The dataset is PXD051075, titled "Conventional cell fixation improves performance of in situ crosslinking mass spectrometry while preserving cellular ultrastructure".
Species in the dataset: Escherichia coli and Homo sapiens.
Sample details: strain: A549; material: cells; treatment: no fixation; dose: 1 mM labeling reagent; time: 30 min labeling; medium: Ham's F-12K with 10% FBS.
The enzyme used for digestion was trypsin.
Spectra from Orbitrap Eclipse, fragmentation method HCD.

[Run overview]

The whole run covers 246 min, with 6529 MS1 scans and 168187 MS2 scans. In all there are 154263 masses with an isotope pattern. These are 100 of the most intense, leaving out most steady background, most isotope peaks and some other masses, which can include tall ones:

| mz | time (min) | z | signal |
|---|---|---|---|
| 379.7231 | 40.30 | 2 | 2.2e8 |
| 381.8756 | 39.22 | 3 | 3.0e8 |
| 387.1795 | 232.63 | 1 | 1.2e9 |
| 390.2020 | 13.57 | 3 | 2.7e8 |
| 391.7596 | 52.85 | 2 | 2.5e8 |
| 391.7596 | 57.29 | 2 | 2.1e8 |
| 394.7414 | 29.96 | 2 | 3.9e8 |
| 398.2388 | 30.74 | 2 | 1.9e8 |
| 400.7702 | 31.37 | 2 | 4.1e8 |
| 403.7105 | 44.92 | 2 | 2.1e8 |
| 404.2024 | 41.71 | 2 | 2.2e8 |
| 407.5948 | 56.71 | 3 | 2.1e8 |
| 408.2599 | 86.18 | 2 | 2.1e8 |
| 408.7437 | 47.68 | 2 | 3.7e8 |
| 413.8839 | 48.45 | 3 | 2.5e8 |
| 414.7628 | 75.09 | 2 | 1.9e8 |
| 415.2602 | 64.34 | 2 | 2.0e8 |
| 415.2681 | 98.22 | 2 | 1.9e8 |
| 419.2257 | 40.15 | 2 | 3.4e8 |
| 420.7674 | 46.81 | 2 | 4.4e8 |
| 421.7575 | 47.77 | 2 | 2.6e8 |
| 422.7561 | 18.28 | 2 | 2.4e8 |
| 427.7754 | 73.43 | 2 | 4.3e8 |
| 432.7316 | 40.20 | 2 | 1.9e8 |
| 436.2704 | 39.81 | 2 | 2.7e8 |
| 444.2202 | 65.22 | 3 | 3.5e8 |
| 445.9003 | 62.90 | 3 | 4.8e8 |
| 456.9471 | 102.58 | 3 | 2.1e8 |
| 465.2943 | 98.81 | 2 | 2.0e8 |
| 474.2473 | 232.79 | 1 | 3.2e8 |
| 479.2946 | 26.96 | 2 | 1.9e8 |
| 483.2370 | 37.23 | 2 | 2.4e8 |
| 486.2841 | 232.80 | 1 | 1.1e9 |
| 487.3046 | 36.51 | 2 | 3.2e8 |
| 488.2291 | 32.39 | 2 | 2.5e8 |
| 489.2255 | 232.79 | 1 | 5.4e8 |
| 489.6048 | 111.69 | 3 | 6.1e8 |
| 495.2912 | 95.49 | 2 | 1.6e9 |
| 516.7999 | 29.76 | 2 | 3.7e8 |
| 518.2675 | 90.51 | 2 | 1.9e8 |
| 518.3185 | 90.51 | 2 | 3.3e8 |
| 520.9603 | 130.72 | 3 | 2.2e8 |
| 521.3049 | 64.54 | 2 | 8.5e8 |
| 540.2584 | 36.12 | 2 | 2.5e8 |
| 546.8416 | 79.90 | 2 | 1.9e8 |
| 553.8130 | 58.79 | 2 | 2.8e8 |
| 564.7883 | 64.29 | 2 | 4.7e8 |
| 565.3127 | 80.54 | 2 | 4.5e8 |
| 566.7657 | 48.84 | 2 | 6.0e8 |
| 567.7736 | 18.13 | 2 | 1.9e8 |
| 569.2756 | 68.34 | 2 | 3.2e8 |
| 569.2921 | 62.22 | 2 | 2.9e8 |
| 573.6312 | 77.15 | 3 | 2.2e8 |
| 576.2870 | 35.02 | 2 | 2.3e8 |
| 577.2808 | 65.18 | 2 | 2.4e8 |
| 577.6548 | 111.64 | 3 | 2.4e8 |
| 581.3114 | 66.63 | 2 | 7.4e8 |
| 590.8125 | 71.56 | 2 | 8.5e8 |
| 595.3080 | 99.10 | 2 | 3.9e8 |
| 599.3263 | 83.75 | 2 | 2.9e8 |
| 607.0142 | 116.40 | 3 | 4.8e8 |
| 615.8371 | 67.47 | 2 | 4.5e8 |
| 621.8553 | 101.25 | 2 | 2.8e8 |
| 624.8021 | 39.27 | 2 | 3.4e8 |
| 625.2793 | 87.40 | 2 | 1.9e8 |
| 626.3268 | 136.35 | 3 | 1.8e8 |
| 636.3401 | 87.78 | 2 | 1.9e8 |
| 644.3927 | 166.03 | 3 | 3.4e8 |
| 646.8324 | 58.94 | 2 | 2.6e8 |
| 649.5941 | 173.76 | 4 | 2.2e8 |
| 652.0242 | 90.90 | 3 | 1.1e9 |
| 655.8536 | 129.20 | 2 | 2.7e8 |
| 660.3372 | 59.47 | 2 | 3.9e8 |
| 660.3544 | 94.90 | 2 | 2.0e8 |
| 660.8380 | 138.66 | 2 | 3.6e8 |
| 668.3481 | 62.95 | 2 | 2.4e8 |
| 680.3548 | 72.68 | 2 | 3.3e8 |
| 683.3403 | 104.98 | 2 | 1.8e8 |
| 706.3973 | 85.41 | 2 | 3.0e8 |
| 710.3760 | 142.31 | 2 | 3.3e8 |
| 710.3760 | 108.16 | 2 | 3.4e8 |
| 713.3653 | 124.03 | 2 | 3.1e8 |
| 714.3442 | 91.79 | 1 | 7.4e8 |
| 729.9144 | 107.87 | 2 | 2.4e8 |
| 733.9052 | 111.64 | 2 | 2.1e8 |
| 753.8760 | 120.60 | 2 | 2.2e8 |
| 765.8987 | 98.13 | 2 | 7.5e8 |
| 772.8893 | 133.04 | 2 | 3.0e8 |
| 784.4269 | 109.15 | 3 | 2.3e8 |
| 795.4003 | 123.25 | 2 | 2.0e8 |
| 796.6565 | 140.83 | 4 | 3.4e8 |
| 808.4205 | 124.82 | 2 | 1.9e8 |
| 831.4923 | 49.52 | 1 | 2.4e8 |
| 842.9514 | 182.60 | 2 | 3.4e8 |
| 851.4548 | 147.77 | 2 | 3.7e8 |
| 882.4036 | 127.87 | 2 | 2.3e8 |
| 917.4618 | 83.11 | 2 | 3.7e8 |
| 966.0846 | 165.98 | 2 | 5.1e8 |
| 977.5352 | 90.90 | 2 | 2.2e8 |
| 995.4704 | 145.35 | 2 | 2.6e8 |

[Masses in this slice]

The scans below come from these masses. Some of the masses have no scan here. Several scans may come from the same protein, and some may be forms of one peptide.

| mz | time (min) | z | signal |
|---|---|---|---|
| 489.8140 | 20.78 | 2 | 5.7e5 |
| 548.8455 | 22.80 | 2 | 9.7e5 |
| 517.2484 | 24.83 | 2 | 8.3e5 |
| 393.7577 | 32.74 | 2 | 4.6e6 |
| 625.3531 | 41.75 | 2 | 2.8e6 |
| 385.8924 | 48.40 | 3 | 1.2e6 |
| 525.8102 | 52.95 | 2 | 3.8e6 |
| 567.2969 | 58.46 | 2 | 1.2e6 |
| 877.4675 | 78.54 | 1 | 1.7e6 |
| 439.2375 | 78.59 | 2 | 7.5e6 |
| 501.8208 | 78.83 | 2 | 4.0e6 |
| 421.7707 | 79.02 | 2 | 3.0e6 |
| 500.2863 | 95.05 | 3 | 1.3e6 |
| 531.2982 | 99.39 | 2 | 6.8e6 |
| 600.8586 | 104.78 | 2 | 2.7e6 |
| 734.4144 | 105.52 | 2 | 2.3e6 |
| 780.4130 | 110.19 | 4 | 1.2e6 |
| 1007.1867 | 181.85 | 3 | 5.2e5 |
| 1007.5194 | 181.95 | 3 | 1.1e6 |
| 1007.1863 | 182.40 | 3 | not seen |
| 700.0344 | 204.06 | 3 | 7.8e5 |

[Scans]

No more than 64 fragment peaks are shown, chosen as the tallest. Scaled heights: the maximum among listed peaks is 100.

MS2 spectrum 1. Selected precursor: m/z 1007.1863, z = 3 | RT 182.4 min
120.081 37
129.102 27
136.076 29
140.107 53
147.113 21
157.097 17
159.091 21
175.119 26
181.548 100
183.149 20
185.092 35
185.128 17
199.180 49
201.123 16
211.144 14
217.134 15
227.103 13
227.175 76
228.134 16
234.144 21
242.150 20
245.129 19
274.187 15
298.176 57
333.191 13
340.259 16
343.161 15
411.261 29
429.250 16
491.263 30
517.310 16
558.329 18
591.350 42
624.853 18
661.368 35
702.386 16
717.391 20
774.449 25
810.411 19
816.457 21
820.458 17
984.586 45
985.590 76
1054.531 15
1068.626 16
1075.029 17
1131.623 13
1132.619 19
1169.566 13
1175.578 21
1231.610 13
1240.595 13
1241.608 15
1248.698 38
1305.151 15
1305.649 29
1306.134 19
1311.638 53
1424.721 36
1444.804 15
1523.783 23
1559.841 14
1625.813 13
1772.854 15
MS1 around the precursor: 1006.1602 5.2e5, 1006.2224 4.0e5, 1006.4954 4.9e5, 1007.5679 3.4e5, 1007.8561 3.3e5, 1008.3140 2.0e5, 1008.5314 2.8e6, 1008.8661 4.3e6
Candidates:
1. SPIIFIGTGEHIDDFEPFK(prop)TQPFISK (very weak, 35%)
Marked peaks: immonium F (120.08), y_1-H2O (129.10), y_1 (147.11), a_2 (157.10), b_2 (185.09), y_2 (234.14), b_3 (298.18), b_4 (411.26), int(PFK(prop)) (429.25), b_5 (558.33), y_5 (591.35), y_10²⁺ (624.85), y_6-NH3 (702.39), y_7 (820.46), y_21²⁺ (1231.61), y_10 (1248.70), y_22²⁺ (1305.15), y_22²⁺ isotope (1305.65)

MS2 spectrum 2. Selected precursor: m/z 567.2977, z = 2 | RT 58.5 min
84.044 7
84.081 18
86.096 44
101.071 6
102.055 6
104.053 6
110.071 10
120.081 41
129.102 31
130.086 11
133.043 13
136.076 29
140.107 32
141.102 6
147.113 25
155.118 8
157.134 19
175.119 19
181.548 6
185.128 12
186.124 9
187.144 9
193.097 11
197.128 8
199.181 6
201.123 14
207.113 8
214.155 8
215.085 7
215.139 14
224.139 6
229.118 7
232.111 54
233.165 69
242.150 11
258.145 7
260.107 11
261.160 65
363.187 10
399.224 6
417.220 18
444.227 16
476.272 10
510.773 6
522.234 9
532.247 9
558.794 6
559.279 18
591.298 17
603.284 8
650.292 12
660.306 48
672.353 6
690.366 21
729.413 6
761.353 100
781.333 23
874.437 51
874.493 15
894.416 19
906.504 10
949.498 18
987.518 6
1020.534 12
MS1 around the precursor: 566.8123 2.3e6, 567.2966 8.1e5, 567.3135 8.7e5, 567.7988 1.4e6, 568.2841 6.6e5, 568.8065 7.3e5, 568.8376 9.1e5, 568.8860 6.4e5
Candidates:
1. C(cam)VK(prop)VDLSEK (strong, 90%)
Marked peaks: immonium E-H2O (84.04), immonium K-NH3 (84.08), immonium L/I (86.10), immonium E (102.06), y_1-H2O (129.10), y_1-NH3 (130.09), a_1 (133.04), y_1 (147.11), a_2 (232.11), y_2-H2O (258.15), b_2 (260.11), y_3 (363.19), int(K(prop)VD) (399.22), b_3 (444.23), y_4 (476.27), y_5 (591.30), y_6-H2O (672.35), y_6 (690.37), y_7 (874.49)

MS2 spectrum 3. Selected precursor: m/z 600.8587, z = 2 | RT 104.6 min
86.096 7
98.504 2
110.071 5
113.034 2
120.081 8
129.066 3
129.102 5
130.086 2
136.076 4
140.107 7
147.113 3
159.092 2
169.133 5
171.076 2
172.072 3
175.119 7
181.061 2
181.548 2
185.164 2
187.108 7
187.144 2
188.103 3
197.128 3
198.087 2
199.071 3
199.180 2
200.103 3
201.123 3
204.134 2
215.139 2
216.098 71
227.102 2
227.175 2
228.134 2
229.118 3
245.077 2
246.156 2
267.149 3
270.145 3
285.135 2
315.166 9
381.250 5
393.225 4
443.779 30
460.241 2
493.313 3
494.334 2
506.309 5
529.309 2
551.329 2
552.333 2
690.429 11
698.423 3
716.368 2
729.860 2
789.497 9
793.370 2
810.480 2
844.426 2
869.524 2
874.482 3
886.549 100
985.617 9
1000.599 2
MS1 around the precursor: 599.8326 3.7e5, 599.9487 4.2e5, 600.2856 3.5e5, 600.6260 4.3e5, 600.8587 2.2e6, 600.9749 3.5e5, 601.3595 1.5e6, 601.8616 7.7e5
Candidates:
1. TNVPVK(prop)LFAR (strong, 90%)
Marked peaks: immonium L/I (86.10), immonium F (120.08), int(VP-CO) (169.13), y_1 (175.12), a_2 (188.10), int(VP) (197.13), b_2-H2O (198.09), b_2-NH3 (199.07), b_2 (216.10), y_2 (246.16), b_3 (315.17), int(PVK(prop)) (381.25), y_3 (393.23), y_7²⁺ (443.78), y_8²⁺ (493.31), int(PVK(prop)L) (494.33), y_4 (506.31), y_5 (690.43), y_6 (789.50), y_7-NH3 (869.52), y_7 (886.55), y_8 (985.62)

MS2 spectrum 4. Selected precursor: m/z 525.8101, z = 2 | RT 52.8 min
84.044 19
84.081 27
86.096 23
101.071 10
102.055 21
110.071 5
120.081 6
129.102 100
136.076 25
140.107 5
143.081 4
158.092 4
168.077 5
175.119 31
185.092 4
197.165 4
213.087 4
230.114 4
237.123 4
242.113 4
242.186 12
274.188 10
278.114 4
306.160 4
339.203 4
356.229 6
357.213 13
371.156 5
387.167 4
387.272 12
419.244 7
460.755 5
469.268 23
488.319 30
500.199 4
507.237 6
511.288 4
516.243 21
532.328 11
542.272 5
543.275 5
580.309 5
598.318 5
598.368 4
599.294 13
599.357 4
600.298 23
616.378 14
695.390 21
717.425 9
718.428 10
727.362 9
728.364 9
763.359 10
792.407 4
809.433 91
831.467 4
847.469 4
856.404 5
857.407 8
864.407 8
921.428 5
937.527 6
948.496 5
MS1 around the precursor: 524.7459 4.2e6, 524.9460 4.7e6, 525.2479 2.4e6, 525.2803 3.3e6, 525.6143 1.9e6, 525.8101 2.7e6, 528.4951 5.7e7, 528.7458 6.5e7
Candidates:
1. IKNYILMR (very strong, 99%)
Marked peaks: immonium K-NH3 (84.08), immonium L/I (86.10), immonium Y (136.08), y_1-NH3 (158.09), y_1 (175.12), b_2 (242.19), y_2 (306.16), b_3-NH3 (339.20), b_3 (356.23), y_3 (419.24), y_7-NH3²⁺ (460.76), y_7²⁺ (469.27), y_4 (532.33), y_5 (695.39), y_6-NH3 (792.41), y_6 (809.43), y_7 (937.53)

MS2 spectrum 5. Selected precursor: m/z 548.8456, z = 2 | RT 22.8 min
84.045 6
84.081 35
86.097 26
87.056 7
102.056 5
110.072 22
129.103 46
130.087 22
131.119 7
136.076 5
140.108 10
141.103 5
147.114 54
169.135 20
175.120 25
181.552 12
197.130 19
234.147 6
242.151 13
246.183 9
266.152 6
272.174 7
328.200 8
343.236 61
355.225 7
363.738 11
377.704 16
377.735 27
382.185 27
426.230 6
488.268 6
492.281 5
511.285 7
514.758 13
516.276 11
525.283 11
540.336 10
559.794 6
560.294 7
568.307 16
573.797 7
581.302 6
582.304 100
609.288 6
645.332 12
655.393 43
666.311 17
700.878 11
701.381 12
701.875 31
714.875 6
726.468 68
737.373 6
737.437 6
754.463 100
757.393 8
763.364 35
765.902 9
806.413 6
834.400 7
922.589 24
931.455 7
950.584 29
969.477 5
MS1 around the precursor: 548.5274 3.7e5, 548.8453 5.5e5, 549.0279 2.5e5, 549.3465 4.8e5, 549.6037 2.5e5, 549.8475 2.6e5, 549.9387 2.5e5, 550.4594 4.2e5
Candidates:
1. RVK(prop)TNVPVK (moderate, 80%)
Marked peaks: immonium K-NH3 (84.08), immonium N (87.06), y_1-H2O (129.10), y_1-NH3 (130.09), y_1 (147.11), y_2 (246.18), b_5²⁺ (328.20), y_3 (343.24), b_6²⁺ (377.74), precursor-NH3²⁺ (540.34), b_5 (655.39), a_6 (726.47), b_6-NH3 (737.44), b_6 (754.46), a_8 (922.59), b_8 (950.58)

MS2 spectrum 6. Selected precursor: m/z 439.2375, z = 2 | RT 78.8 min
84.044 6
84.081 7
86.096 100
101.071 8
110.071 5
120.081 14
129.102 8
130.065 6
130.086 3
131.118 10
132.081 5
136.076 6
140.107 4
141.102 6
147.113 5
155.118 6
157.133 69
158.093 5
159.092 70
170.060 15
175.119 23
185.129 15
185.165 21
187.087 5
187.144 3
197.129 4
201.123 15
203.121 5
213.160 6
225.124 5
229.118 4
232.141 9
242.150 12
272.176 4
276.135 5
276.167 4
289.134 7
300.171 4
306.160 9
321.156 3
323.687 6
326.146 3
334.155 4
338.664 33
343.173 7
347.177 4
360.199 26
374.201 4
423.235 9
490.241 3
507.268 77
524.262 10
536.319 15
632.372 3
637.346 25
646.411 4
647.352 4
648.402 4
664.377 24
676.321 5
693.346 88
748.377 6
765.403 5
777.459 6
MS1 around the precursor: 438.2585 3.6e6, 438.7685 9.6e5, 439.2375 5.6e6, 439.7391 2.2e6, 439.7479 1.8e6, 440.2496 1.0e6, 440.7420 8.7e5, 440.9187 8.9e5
Candidates:
1. ALWFQGR (very strong, 99%)
Marked peaks: immonium Q-NH3 (84.04), immonium L/I (86.10), immonium Q (101.07), immonium F (120.08), a_2 (157.13), y_1-NH3 (158.09), immonium W (159.09), y_1 (175.12), b_2 (185.13), y_2 (232.14), int(LW-CO) (272.18), int(FQ) (276.14), int(LW) (300.17), int(WF-CO) (306.16), int(WF) (334.16), y_5-NH3²⁺ (338.66), y_3-NH3 (343.17), y_5²⁺ (347.18), y_3 (360.20), y_4-NH3 (490.24), y_4 (507.27), y_5-NH3 (676.32), y_5 (693.35)

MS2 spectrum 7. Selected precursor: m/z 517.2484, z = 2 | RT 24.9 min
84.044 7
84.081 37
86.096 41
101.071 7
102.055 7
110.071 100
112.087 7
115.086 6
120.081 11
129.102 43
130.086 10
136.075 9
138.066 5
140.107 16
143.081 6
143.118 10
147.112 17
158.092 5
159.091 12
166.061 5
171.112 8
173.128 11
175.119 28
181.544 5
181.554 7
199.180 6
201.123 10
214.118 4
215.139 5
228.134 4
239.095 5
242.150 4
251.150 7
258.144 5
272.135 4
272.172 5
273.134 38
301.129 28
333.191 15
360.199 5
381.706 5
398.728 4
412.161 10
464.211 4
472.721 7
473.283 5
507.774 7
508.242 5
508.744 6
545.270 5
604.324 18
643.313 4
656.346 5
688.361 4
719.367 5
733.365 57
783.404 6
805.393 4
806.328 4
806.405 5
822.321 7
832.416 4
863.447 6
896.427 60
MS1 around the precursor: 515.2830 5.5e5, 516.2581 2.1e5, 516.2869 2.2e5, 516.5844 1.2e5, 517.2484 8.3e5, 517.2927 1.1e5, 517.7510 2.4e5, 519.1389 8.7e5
Candidates:
1. HYEMLANR (very strong, 99%)
Marked peaks: immonium E-H2O (84.04), immonium L/I (86.10), immonium E (102.06), immonium H (110.07), immonium R-NH3 (112.09), immonium Y (136.08), y_1-NH3 (158.09), y_1 (175.12), y_2-NH3 (272.14), a_2 (273.13), b_2 (301.13), y_3 (360.20), b_3-H2O (412.16), y_4 (473.28), precursor-H2O²⁺ (508.24), precursor-H2O²⁺ isotope (508.74), y_5 (604.32), y_6 (733.37), y_7 (896.43)

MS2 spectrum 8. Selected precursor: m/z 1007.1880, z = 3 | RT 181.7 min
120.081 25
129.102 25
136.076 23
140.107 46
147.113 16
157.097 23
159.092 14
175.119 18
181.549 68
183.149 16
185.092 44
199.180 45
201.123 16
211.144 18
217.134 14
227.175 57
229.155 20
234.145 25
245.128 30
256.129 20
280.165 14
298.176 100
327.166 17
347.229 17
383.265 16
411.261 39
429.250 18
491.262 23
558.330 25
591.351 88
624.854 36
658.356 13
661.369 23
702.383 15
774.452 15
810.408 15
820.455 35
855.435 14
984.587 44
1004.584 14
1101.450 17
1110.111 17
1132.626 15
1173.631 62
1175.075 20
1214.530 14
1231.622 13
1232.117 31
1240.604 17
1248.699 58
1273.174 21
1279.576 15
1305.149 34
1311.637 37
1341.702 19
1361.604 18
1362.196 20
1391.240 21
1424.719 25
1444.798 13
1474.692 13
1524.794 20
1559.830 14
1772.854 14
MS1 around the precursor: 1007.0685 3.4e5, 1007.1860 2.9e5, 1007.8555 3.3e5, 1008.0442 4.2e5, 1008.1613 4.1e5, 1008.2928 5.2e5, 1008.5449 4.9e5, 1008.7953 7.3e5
Candidates:
1. SPIIFIGTGEHIDDFEPFK(prop)TQPFISK (strong, 90%)
Marked peaks: immonium F (120.08), y_1-H2O (129.10), y_1 (147.11), a_2 (157.10), b_2 (185.09), y_2 (234.15), b_3-H2O (280.17), b_3 (298.18), int(TQP) (327.17), y_3 (347.23), a_4 (383.27), b_4 (411.26), int(PFK(prop)) (429.25), b_5 (558.33), y_5 (591.35), y_10²⁺ (624.85), int(PFK(prop)TQ) (658.36), y_6-NH3 (702.38), y_7 (820.46), y_8 (1004.58), y_20²⁺ (1175.08), y_21²⁺ (1231.62), y_21²⁺ isotope (1232.12), y_10 (1248.70), y_22²⁺ (1305.15)

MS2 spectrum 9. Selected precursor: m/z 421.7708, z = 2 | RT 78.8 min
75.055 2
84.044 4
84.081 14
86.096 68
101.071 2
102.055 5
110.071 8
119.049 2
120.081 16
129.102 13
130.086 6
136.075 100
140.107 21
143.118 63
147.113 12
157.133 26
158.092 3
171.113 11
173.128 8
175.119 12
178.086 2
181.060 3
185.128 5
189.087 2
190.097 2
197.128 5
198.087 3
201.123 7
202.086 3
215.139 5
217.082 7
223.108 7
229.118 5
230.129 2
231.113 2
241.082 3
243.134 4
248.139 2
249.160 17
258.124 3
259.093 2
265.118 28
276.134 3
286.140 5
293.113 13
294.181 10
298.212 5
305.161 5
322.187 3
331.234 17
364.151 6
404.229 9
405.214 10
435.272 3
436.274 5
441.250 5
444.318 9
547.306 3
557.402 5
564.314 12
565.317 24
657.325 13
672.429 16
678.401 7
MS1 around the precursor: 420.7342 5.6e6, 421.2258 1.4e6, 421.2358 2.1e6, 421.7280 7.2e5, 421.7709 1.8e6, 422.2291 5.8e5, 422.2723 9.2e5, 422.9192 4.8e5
Candidates:
1. GIDLLK(prop)K (moderate, 75%)
Marked peaks: immonium K-NH3 (84.08), immonium L/I (86.10), y_1-H2O (129.10), y_1-NH3 (130.09), a_2 (143.12), y_1 (147.11), b_2 (171.11), b_3 (286.14), y_2 (331.23), y_3 (444.32), y_4 (557.40), y_5 (672.43)

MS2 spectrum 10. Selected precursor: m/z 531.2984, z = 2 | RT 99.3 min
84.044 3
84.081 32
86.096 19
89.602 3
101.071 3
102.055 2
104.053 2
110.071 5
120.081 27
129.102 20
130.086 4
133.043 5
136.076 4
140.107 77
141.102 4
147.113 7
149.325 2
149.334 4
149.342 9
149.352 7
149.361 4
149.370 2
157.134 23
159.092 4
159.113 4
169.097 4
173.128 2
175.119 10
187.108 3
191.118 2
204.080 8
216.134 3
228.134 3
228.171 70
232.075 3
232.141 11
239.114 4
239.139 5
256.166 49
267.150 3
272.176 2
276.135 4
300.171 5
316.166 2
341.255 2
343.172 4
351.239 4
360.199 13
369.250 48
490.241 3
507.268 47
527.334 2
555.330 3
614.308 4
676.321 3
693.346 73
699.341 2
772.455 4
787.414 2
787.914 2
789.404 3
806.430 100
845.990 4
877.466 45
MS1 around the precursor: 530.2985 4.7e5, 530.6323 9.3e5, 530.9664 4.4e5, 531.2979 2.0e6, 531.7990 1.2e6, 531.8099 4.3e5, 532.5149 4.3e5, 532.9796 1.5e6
Relative to scan 6, the neutral mass is about 184.12 Da heavier. Recurring here: that scan's y_1, y_2, y_3, y_4 and y_5. Moved by the same mass: that scan's b_2 to 369.25 (b_3 here).
Candidates:
1. K(prop)ALWFQGR (strong, 85%)
Marked peaks: immonium Q-NH3 (84.04), immonium L/I (86.10), immonium Q (101.07), immonium F (120.08), a_1 (157.13), immonium W (159.09), y_1 (175.12), a_2 (228.17), y_2 (232.14), b_2-NH3 (239.14), b_2 (256.17), int(LW-CO) (272.18), int(FQ) (276.14), int(LW) (300.17), a_3 (341.26), y_3-NH3 (343.17), b_3-H2O (351.24), y_3 (360.20), b_3 (369.25), y_4-NH3 (490.24), y_4 (507.27), a_4 (527.33), b_4 (555.33), y_5-NH3 (676.32), y_5 (693.35), y_6-NH3 (789.40), y_6 (806.43), y_7 (877.47)

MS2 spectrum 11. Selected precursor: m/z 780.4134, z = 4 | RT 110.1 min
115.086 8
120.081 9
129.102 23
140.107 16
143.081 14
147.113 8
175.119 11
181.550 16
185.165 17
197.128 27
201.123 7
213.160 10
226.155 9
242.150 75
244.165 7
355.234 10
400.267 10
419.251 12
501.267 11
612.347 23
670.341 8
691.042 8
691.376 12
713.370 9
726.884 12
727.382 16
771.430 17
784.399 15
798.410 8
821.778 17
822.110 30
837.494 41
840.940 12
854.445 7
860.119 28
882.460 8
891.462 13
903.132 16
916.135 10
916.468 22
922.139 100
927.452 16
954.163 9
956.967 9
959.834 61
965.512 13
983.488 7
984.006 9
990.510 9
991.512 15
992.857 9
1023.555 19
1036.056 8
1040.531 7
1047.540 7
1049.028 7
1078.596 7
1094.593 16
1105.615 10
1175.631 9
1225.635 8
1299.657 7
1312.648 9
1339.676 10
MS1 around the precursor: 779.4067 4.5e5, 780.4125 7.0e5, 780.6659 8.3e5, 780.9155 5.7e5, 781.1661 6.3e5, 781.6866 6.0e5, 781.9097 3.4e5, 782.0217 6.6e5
Candidates:
1. AAVLGEN(deam)GRVLAGQTLDINMAGEPKPDRPK (strong, 85%)
Marked peaks: a_2 (115.09), y_1-H2O (129.10), b_2 (143.08), y_1 (147.11), int(VL-CO) (185.17), int(VL) (213.16), y_2-H2O (226.16), b_3 (242.15), y_2 (244.17), b_4 (355.23), y_3 (400.27), y_7²⁺ (419.25), y_5 (612.35), y_12²⁺ (670.34), y_13²⁺ (726.88), y_13²⁺ isotope (727.38), y_14²⁺ (784.40), y_23³⁺ (821.78), y_23³⁺ isotope (822.11), y_7 (837.49), y_15²⁺ (840.94), y_24³⁺ (860.12), y_16-H2O²⁺ (882.46), y_16²⁺ (891.46), y_25³⁺ (903.13), y_26³⁺ (922.14), y_27³⁺ (959.83), y_18²⁺ (984.01), b_29³⁺ (991.51), y_28³⁺ (992.86), y_9 (1023.56), y_10 (1094.59), y_11 (1225.64), y_12 (1339.68)

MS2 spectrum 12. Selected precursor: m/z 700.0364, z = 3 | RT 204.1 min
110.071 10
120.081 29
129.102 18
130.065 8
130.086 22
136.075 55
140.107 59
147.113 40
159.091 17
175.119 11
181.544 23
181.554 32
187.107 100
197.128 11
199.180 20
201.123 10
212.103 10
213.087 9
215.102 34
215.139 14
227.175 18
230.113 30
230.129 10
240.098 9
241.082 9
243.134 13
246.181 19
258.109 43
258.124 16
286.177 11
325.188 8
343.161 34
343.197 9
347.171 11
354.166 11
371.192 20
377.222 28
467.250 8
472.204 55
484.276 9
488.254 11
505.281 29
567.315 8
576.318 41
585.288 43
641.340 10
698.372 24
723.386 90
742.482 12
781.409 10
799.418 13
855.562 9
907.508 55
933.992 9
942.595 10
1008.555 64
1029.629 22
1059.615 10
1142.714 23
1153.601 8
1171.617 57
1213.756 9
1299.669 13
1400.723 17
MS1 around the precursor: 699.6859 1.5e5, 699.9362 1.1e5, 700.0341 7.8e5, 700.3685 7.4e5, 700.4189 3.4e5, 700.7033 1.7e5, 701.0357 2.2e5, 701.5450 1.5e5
Candidates:
1. DVQELLTQYTK(prop)FAQMVK (strong, 90%)
Marked peaks: immonium F (120.08), y_1-H2O (129.10), y_1-NH3 (130.09), immonium Y (136.08), y_1 (147.11), a_2 (187.11), int(LT-H2O) (197.13), int(LL-CO) (199.18), int(TQ-H2O) (212.10), b_2 (215.10), int(LT) (215.14), int(LL) (227.18), int(TQ) (230.11), int(QE-H2O) (240.10), int(EL) (243.13), y_2 (246.18), int(QE) (258.11), int(TK(prop)) (286.18), int(LTQ-H2O) (325.19), b_3 (343.16), int(LTQ) (343.20), int(FAQ) (347.17), int(QEL) (371.19), y_3 (377.22), b_4 (472.20), int(QELL) (484.28), y_4-NH3 (488.25), y_4 (505.28), y_5 (576.32), b_5 (585.29), y_10-H2O²⁺ (641.34), b_6 (698.37), y_6 (723.39), b_7-H2O (781.41), b_7 (799.42), y_7 (907.51), y_15-NH3²⁺ (933.99), y_8 (1008.56), y_9-H2O (1153.60), y_9 (1171.62), y_10 (1299.67), y_11 (1400.72)

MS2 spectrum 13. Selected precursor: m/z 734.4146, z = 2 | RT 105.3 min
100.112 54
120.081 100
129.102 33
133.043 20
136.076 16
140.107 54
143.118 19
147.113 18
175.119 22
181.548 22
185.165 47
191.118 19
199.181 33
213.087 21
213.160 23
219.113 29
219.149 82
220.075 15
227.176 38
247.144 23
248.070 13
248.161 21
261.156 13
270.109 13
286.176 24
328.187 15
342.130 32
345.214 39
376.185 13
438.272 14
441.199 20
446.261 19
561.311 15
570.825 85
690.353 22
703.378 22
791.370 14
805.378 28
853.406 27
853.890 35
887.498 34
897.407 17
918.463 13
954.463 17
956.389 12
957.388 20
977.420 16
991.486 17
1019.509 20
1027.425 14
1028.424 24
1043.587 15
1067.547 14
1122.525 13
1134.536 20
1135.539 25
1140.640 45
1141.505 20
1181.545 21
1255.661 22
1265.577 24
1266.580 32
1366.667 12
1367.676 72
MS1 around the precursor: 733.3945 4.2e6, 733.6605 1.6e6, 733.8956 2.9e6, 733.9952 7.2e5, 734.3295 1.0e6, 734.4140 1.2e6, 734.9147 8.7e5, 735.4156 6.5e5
Candidates:
1. LVDPGVK(prop)AWTPTK (strong, 90%)
Marked peaks: y_1-H2O (129.10), y_1 (147.11), a_2 (185.17), b_2 (213.16), y_2 (248.16), int(DPG) (270.11), b_3 (328.19), y_3 (345.21), int(PGVK(prop)) (438.27), y_4 (446.26), y_10²⁺ (570.83), y_6 (703.38), y_7 (887.50), y_9 (1043.59), y_10 (1140.64), y_11 (1255.66)

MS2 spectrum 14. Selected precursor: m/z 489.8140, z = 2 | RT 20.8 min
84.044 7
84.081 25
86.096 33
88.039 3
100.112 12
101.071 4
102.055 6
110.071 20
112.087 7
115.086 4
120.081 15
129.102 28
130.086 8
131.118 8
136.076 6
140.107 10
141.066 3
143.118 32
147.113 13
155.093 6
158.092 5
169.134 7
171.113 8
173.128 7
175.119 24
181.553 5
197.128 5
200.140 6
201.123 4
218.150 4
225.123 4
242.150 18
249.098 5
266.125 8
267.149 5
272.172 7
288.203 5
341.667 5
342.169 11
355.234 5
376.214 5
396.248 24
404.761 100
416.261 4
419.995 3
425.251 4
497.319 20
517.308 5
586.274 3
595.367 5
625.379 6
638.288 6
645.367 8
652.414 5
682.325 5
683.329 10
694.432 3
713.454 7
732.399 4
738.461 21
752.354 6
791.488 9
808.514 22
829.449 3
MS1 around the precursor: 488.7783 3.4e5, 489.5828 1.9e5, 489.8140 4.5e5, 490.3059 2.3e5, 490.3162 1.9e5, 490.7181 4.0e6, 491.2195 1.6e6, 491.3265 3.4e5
Candidates:
1. AVPVK(prop)RPR (very weak, 25%)
Marked peaks: immonium R-NH3 (112.09), a_2 (143.12), y_1-NH3 (158.09), b_2 (171.11), y_1 (175.12), y_2 (272.17), y_6-NH3²⁺ (396.25), y_6²⁺ (404.76), y_4-NH3 (595.37), y_5-NH3 (694.43), y_6-NH3 (791.49), y_6 (808.51)

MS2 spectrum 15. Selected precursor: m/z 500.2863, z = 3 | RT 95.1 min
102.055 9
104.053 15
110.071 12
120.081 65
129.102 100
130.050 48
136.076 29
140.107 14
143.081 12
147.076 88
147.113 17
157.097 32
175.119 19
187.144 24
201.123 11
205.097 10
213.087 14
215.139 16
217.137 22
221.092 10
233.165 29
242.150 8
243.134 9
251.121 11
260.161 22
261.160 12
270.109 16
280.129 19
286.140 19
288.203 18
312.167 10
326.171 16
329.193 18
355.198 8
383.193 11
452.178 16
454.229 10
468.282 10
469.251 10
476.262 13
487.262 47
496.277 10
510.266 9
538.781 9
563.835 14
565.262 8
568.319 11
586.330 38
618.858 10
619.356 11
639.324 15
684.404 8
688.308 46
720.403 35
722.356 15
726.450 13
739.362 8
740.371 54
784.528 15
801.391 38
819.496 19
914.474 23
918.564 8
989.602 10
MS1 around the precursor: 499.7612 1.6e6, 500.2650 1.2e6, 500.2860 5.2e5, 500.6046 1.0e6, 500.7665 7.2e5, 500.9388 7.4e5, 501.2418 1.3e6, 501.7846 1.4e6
Candidates:
1. MIQHAVFK(prop)ELVK (moderate, 65%)
Marked peaks: immonium E (102.06), immonium M (104.05), immonium H (110.07), immonium F (120.08), y_1-H2O (129.10), y_1 (147.11), a_2 (217.14), y_9²⁺ (563.84), y_10-H2O²⁺ (618.86), y_10-NH3²⁺ (619.36), y_11²⁺ (684.40), y_6 (819.50), y_7 (918.56), y_8 (989.60)

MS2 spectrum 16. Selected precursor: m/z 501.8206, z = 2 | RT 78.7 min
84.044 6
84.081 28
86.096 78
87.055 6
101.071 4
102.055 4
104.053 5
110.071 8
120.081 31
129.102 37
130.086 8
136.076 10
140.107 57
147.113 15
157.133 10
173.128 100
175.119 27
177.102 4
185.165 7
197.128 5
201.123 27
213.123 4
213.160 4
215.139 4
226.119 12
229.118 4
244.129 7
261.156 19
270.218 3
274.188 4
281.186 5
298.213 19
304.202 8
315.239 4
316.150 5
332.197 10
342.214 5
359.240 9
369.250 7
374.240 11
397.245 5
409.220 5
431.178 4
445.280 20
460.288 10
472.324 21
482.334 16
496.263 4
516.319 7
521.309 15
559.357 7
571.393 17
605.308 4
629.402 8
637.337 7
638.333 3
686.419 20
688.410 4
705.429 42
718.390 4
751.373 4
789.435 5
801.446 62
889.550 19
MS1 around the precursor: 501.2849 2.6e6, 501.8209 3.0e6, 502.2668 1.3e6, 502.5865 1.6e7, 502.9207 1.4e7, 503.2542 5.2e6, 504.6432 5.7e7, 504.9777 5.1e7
Candidates:
1. LK(prop)K(prop)FLNK (strong, 90%)
Marked peaks: immonium K-NH3 (84.08), immonium L/I (86.10), immonium N (87.06), immonium F (120.08), y_1-H2O (129.10), y_1-NH3 (130.09), y_1 (147.11), y_2-NH3 (244.13), y_2 (261.16), a_2 (270.22), b_2-NH3 (281.19), b_2 (298.21), y_3 (374.24), y_6²⁺ (445.28), b_3 (482.33), int(K(prop)K(prop)F) (516.32), y_4 (521.31), b_4 (629.40), y_5 (705.43), y_6 (889.55)

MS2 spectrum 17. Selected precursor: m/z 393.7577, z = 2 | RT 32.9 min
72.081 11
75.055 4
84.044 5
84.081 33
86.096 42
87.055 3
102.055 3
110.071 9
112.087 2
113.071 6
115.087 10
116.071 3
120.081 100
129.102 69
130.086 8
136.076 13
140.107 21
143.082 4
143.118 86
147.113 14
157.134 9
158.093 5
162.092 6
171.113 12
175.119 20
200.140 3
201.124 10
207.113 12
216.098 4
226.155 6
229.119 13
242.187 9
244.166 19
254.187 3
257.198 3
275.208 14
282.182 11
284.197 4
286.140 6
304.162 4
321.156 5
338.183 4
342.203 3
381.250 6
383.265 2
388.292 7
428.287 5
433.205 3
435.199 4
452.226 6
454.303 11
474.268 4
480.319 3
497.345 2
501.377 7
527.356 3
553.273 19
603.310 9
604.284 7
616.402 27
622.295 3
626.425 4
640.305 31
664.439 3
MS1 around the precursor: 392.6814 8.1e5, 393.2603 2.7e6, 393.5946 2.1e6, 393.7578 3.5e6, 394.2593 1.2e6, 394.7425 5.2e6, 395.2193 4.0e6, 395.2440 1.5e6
Candidates:
1. GIDLLKK (very strong, 98%)
Marked peaks: immonium K-NH3 (84.08), immonium L/I (86.10), y_1-H2O (129.10), y_1-NH3 (130.09), a_2 (143.12), y_1 (147.11), b_2 (171.11), y_2-H2O (257.20), y_2 (275.21), b_3 (286.14), int(IDL) (342.20), y_3 (388.29), y_4 (501.38), y_5 (616.40)

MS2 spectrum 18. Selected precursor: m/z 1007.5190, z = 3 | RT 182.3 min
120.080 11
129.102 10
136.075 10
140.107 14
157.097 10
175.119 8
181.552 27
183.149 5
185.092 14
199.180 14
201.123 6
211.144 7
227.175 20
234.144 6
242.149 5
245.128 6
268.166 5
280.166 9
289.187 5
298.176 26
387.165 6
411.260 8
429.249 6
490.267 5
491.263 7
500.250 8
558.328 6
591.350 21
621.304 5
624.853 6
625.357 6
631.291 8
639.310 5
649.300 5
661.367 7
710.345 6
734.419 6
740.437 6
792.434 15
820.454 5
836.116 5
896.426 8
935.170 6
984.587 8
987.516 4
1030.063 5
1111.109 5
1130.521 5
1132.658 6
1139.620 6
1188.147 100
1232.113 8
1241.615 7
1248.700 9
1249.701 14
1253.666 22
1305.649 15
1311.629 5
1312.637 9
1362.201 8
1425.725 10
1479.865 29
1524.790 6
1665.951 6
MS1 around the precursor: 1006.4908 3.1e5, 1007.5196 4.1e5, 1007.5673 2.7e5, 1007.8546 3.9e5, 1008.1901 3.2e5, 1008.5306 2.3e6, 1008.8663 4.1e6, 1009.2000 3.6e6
Candidates:
1. SPIIFIGTGEHIDDFEPFK(cam)TQPFISK (weak, 40%)
Marked peaks: immonium F (120.08), y_1-H2O (129.10), a_2 (157.10), b_2 (185.09), y_2 (234.14), b_3-H2O (280.17), b_3 (298.18), b_4 (411.26), b_5 (558.33), y_5 (591.35), y_10²⁺ (625.36), y_7 (820.45), y_21²⁺ (1232.11), y_10 (1249.70), y_22²⁺ (1305.65), y_23²⁺ (1362.20)

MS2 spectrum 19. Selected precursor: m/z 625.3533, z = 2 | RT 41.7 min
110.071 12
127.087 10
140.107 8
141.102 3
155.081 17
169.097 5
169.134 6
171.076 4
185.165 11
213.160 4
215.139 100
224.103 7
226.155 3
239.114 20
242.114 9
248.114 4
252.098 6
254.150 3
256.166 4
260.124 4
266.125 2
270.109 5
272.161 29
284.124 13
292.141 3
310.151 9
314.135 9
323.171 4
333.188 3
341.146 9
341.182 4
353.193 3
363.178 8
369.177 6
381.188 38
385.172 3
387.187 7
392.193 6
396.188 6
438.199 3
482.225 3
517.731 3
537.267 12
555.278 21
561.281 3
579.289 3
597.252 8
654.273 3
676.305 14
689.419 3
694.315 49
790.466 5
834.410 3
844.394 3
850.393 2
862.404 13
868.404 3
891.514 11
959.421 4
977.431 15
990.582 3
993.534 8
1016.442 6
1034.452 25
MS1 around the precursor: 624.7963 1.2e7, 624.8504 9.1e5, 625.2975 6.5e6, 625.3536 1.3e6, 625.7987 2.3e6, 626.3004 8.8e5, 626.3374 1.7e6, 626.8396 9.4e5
Candidates:
1. STAVTTSSAK(prop)IK (very weak, 30%)
2. STAVTTSSAKIK(prop) (very weak, 10%)
Same sequence; the site is what is uncertain.
Marked peaks (top candidate): b_2-H2O (171.08), b_3-H2O (242.11), b_3 (260.12), b_4-H2O (341.18), y_6 (689.42), y_7 (790.47), y_8 (891.51), y_9 (990.58)

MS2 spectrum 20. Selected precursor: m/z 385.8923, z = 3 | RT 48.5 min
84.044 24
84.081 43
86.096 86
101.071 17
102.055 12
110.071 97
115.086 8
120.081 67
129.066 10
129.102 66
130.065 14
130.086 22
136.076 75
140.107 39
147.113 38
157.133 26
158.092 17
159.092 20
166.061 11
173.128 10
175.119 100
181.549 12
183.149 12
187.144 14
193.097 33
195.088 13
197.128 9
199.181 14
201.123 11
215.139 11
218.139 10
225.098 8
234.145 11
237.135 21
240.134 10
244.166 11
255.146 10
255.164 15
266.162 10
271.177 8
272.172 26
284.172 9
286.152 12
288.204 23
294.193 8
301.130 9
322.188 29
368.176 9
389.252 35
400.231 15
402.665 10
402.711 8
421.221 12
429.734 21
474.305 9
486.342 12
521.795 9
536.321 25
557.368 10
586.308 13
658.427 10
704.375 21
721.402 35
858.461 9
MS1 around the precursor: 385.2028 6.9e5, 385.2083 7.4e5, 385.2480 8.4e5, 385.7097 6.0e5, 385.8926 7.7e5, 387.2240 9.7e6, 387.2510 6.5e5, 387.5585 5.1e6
Candidates:
1. LK(prop)HGQFTLR (strong, 90%)
Marked peaks: immonium Q-NH3 (84.04), immonium L/I (86.10), immonium Q (101.07), immonium H (110.07), immonium F (120.08), y_1-NH3 (158.09), y_1 (175.12), int(TL-CO) (187.14), int(HG) (195.09), int(TL-H2O) (197.13), int(TL) (215.14), b_3²⁺ (218.14), y_2-NH3 (271.18), y_2 (288.20), int(K(prop)H-CO) (294.19), int(K(prop)H) (322.19), y_3 (389.25), y_7-NH3²⁺ (421.22), y_7²⁺ (429.73), y_8²⁺ (521.80), y_4 (536.32), y_6-NH3 (704.38), y_6 (721.40), y_7 (858.46)

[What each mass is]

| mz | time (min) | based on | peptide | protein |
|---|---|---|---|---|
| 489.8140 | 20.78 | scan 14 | AVPVK(prop)RPR (only a guess) | RALY, if the peptide is right |
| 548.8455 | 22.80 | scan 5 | RVK(prop)TNVPVK (uncertain) | RALY, if the peptide is right |
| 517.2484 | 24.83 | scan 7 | HYEMLANR | SEC23B |
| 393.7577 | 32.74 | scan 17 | GIDLLKK | MATR3 (or a close relative) |
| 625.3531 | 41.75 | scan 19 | STAVTTSSAK(prop)IK (only a guess) | RALY, if the peptide is right |
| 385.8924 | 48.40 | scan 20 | LK(prop)HGQFTLR | SRP54 |
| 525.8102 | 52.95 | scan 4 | IKNYILMR | MATR3 |
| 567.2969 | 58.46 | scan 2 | C(cam)VK(prop)VDLSEK | MATR3 |
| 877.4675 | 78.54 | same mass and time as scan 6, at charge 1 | ALWFQGR | MATR3 |
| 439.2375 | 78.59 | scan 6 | ALWFQGR | MATR3 |
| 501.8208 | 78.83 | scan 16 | LK(prop)K(prop)FLNK | MATR3 |
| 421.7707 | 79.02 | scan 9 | GIDLLK(prop)K (uncertain) | MATR3 (or a close relative), if the peptide is right |
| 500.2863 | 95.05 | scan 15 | MIQHAVFK(prop)ELVK (uncertain) | SRP54, if the peptide is right |
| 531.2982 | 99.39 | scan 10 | K(prop)ALWFQGR | MATR3 |
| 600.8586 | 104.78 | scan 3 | TNVPVK(prop)LFAR | RALY |
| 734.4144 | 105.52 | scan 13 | LVDPGVK(prop)AWTPTK | SRP54 |
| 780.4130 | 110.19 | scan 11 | AAVLGEN(deam)GRVLAGQTLDINMAGEPKPDRPK | RALY |
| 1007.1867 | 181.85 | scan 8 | SPIIFIGTGEHIDDFEPFK(prop)TQPFISK | SRP54 |
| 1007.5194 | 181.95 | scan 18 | SPIIFIGTGEHIDDFEPFK(cam)TQPFISK (only a guess) | SRP54, if the peptide is right |
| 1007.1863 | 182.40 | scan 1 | SPIIFIGTGEHIDDFEPFK(prop)TQPFISK (only a guess) | SRP54, if the peptide is right |
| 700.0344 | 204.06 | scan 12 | DVQELLTQYTK(prop)FAQMVK | SRP54 |

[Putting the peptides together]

- Scans 2, 4, 6, 10, 16 and 17: 6 peptides of Matrin-3 (MATR3, P43243). These scans cover residues 523-530, 555-571, 583-589 and 830-836 of its 847 residues. 1 of the peptides could also come from a close relative. Scan 9 may belong here too.
- Scans 3 and 11: 2 peptides of RNA-binding protein Raly (RALY, Q9UKM9). These scans cover residues 70-99 and 160-169 of its 306 residues. Scans 5, 14 and 19 may belong here too.
- Scans 8, 12, 13 and 20: 4 peptides of Signal recognition particle subunit SRP54 (SRP54, P61011). These scans cover residues 86-98, 268-293, 322-330 and 416-432 of its 504 residues. Scans 1, 15 and 18 may belong here too.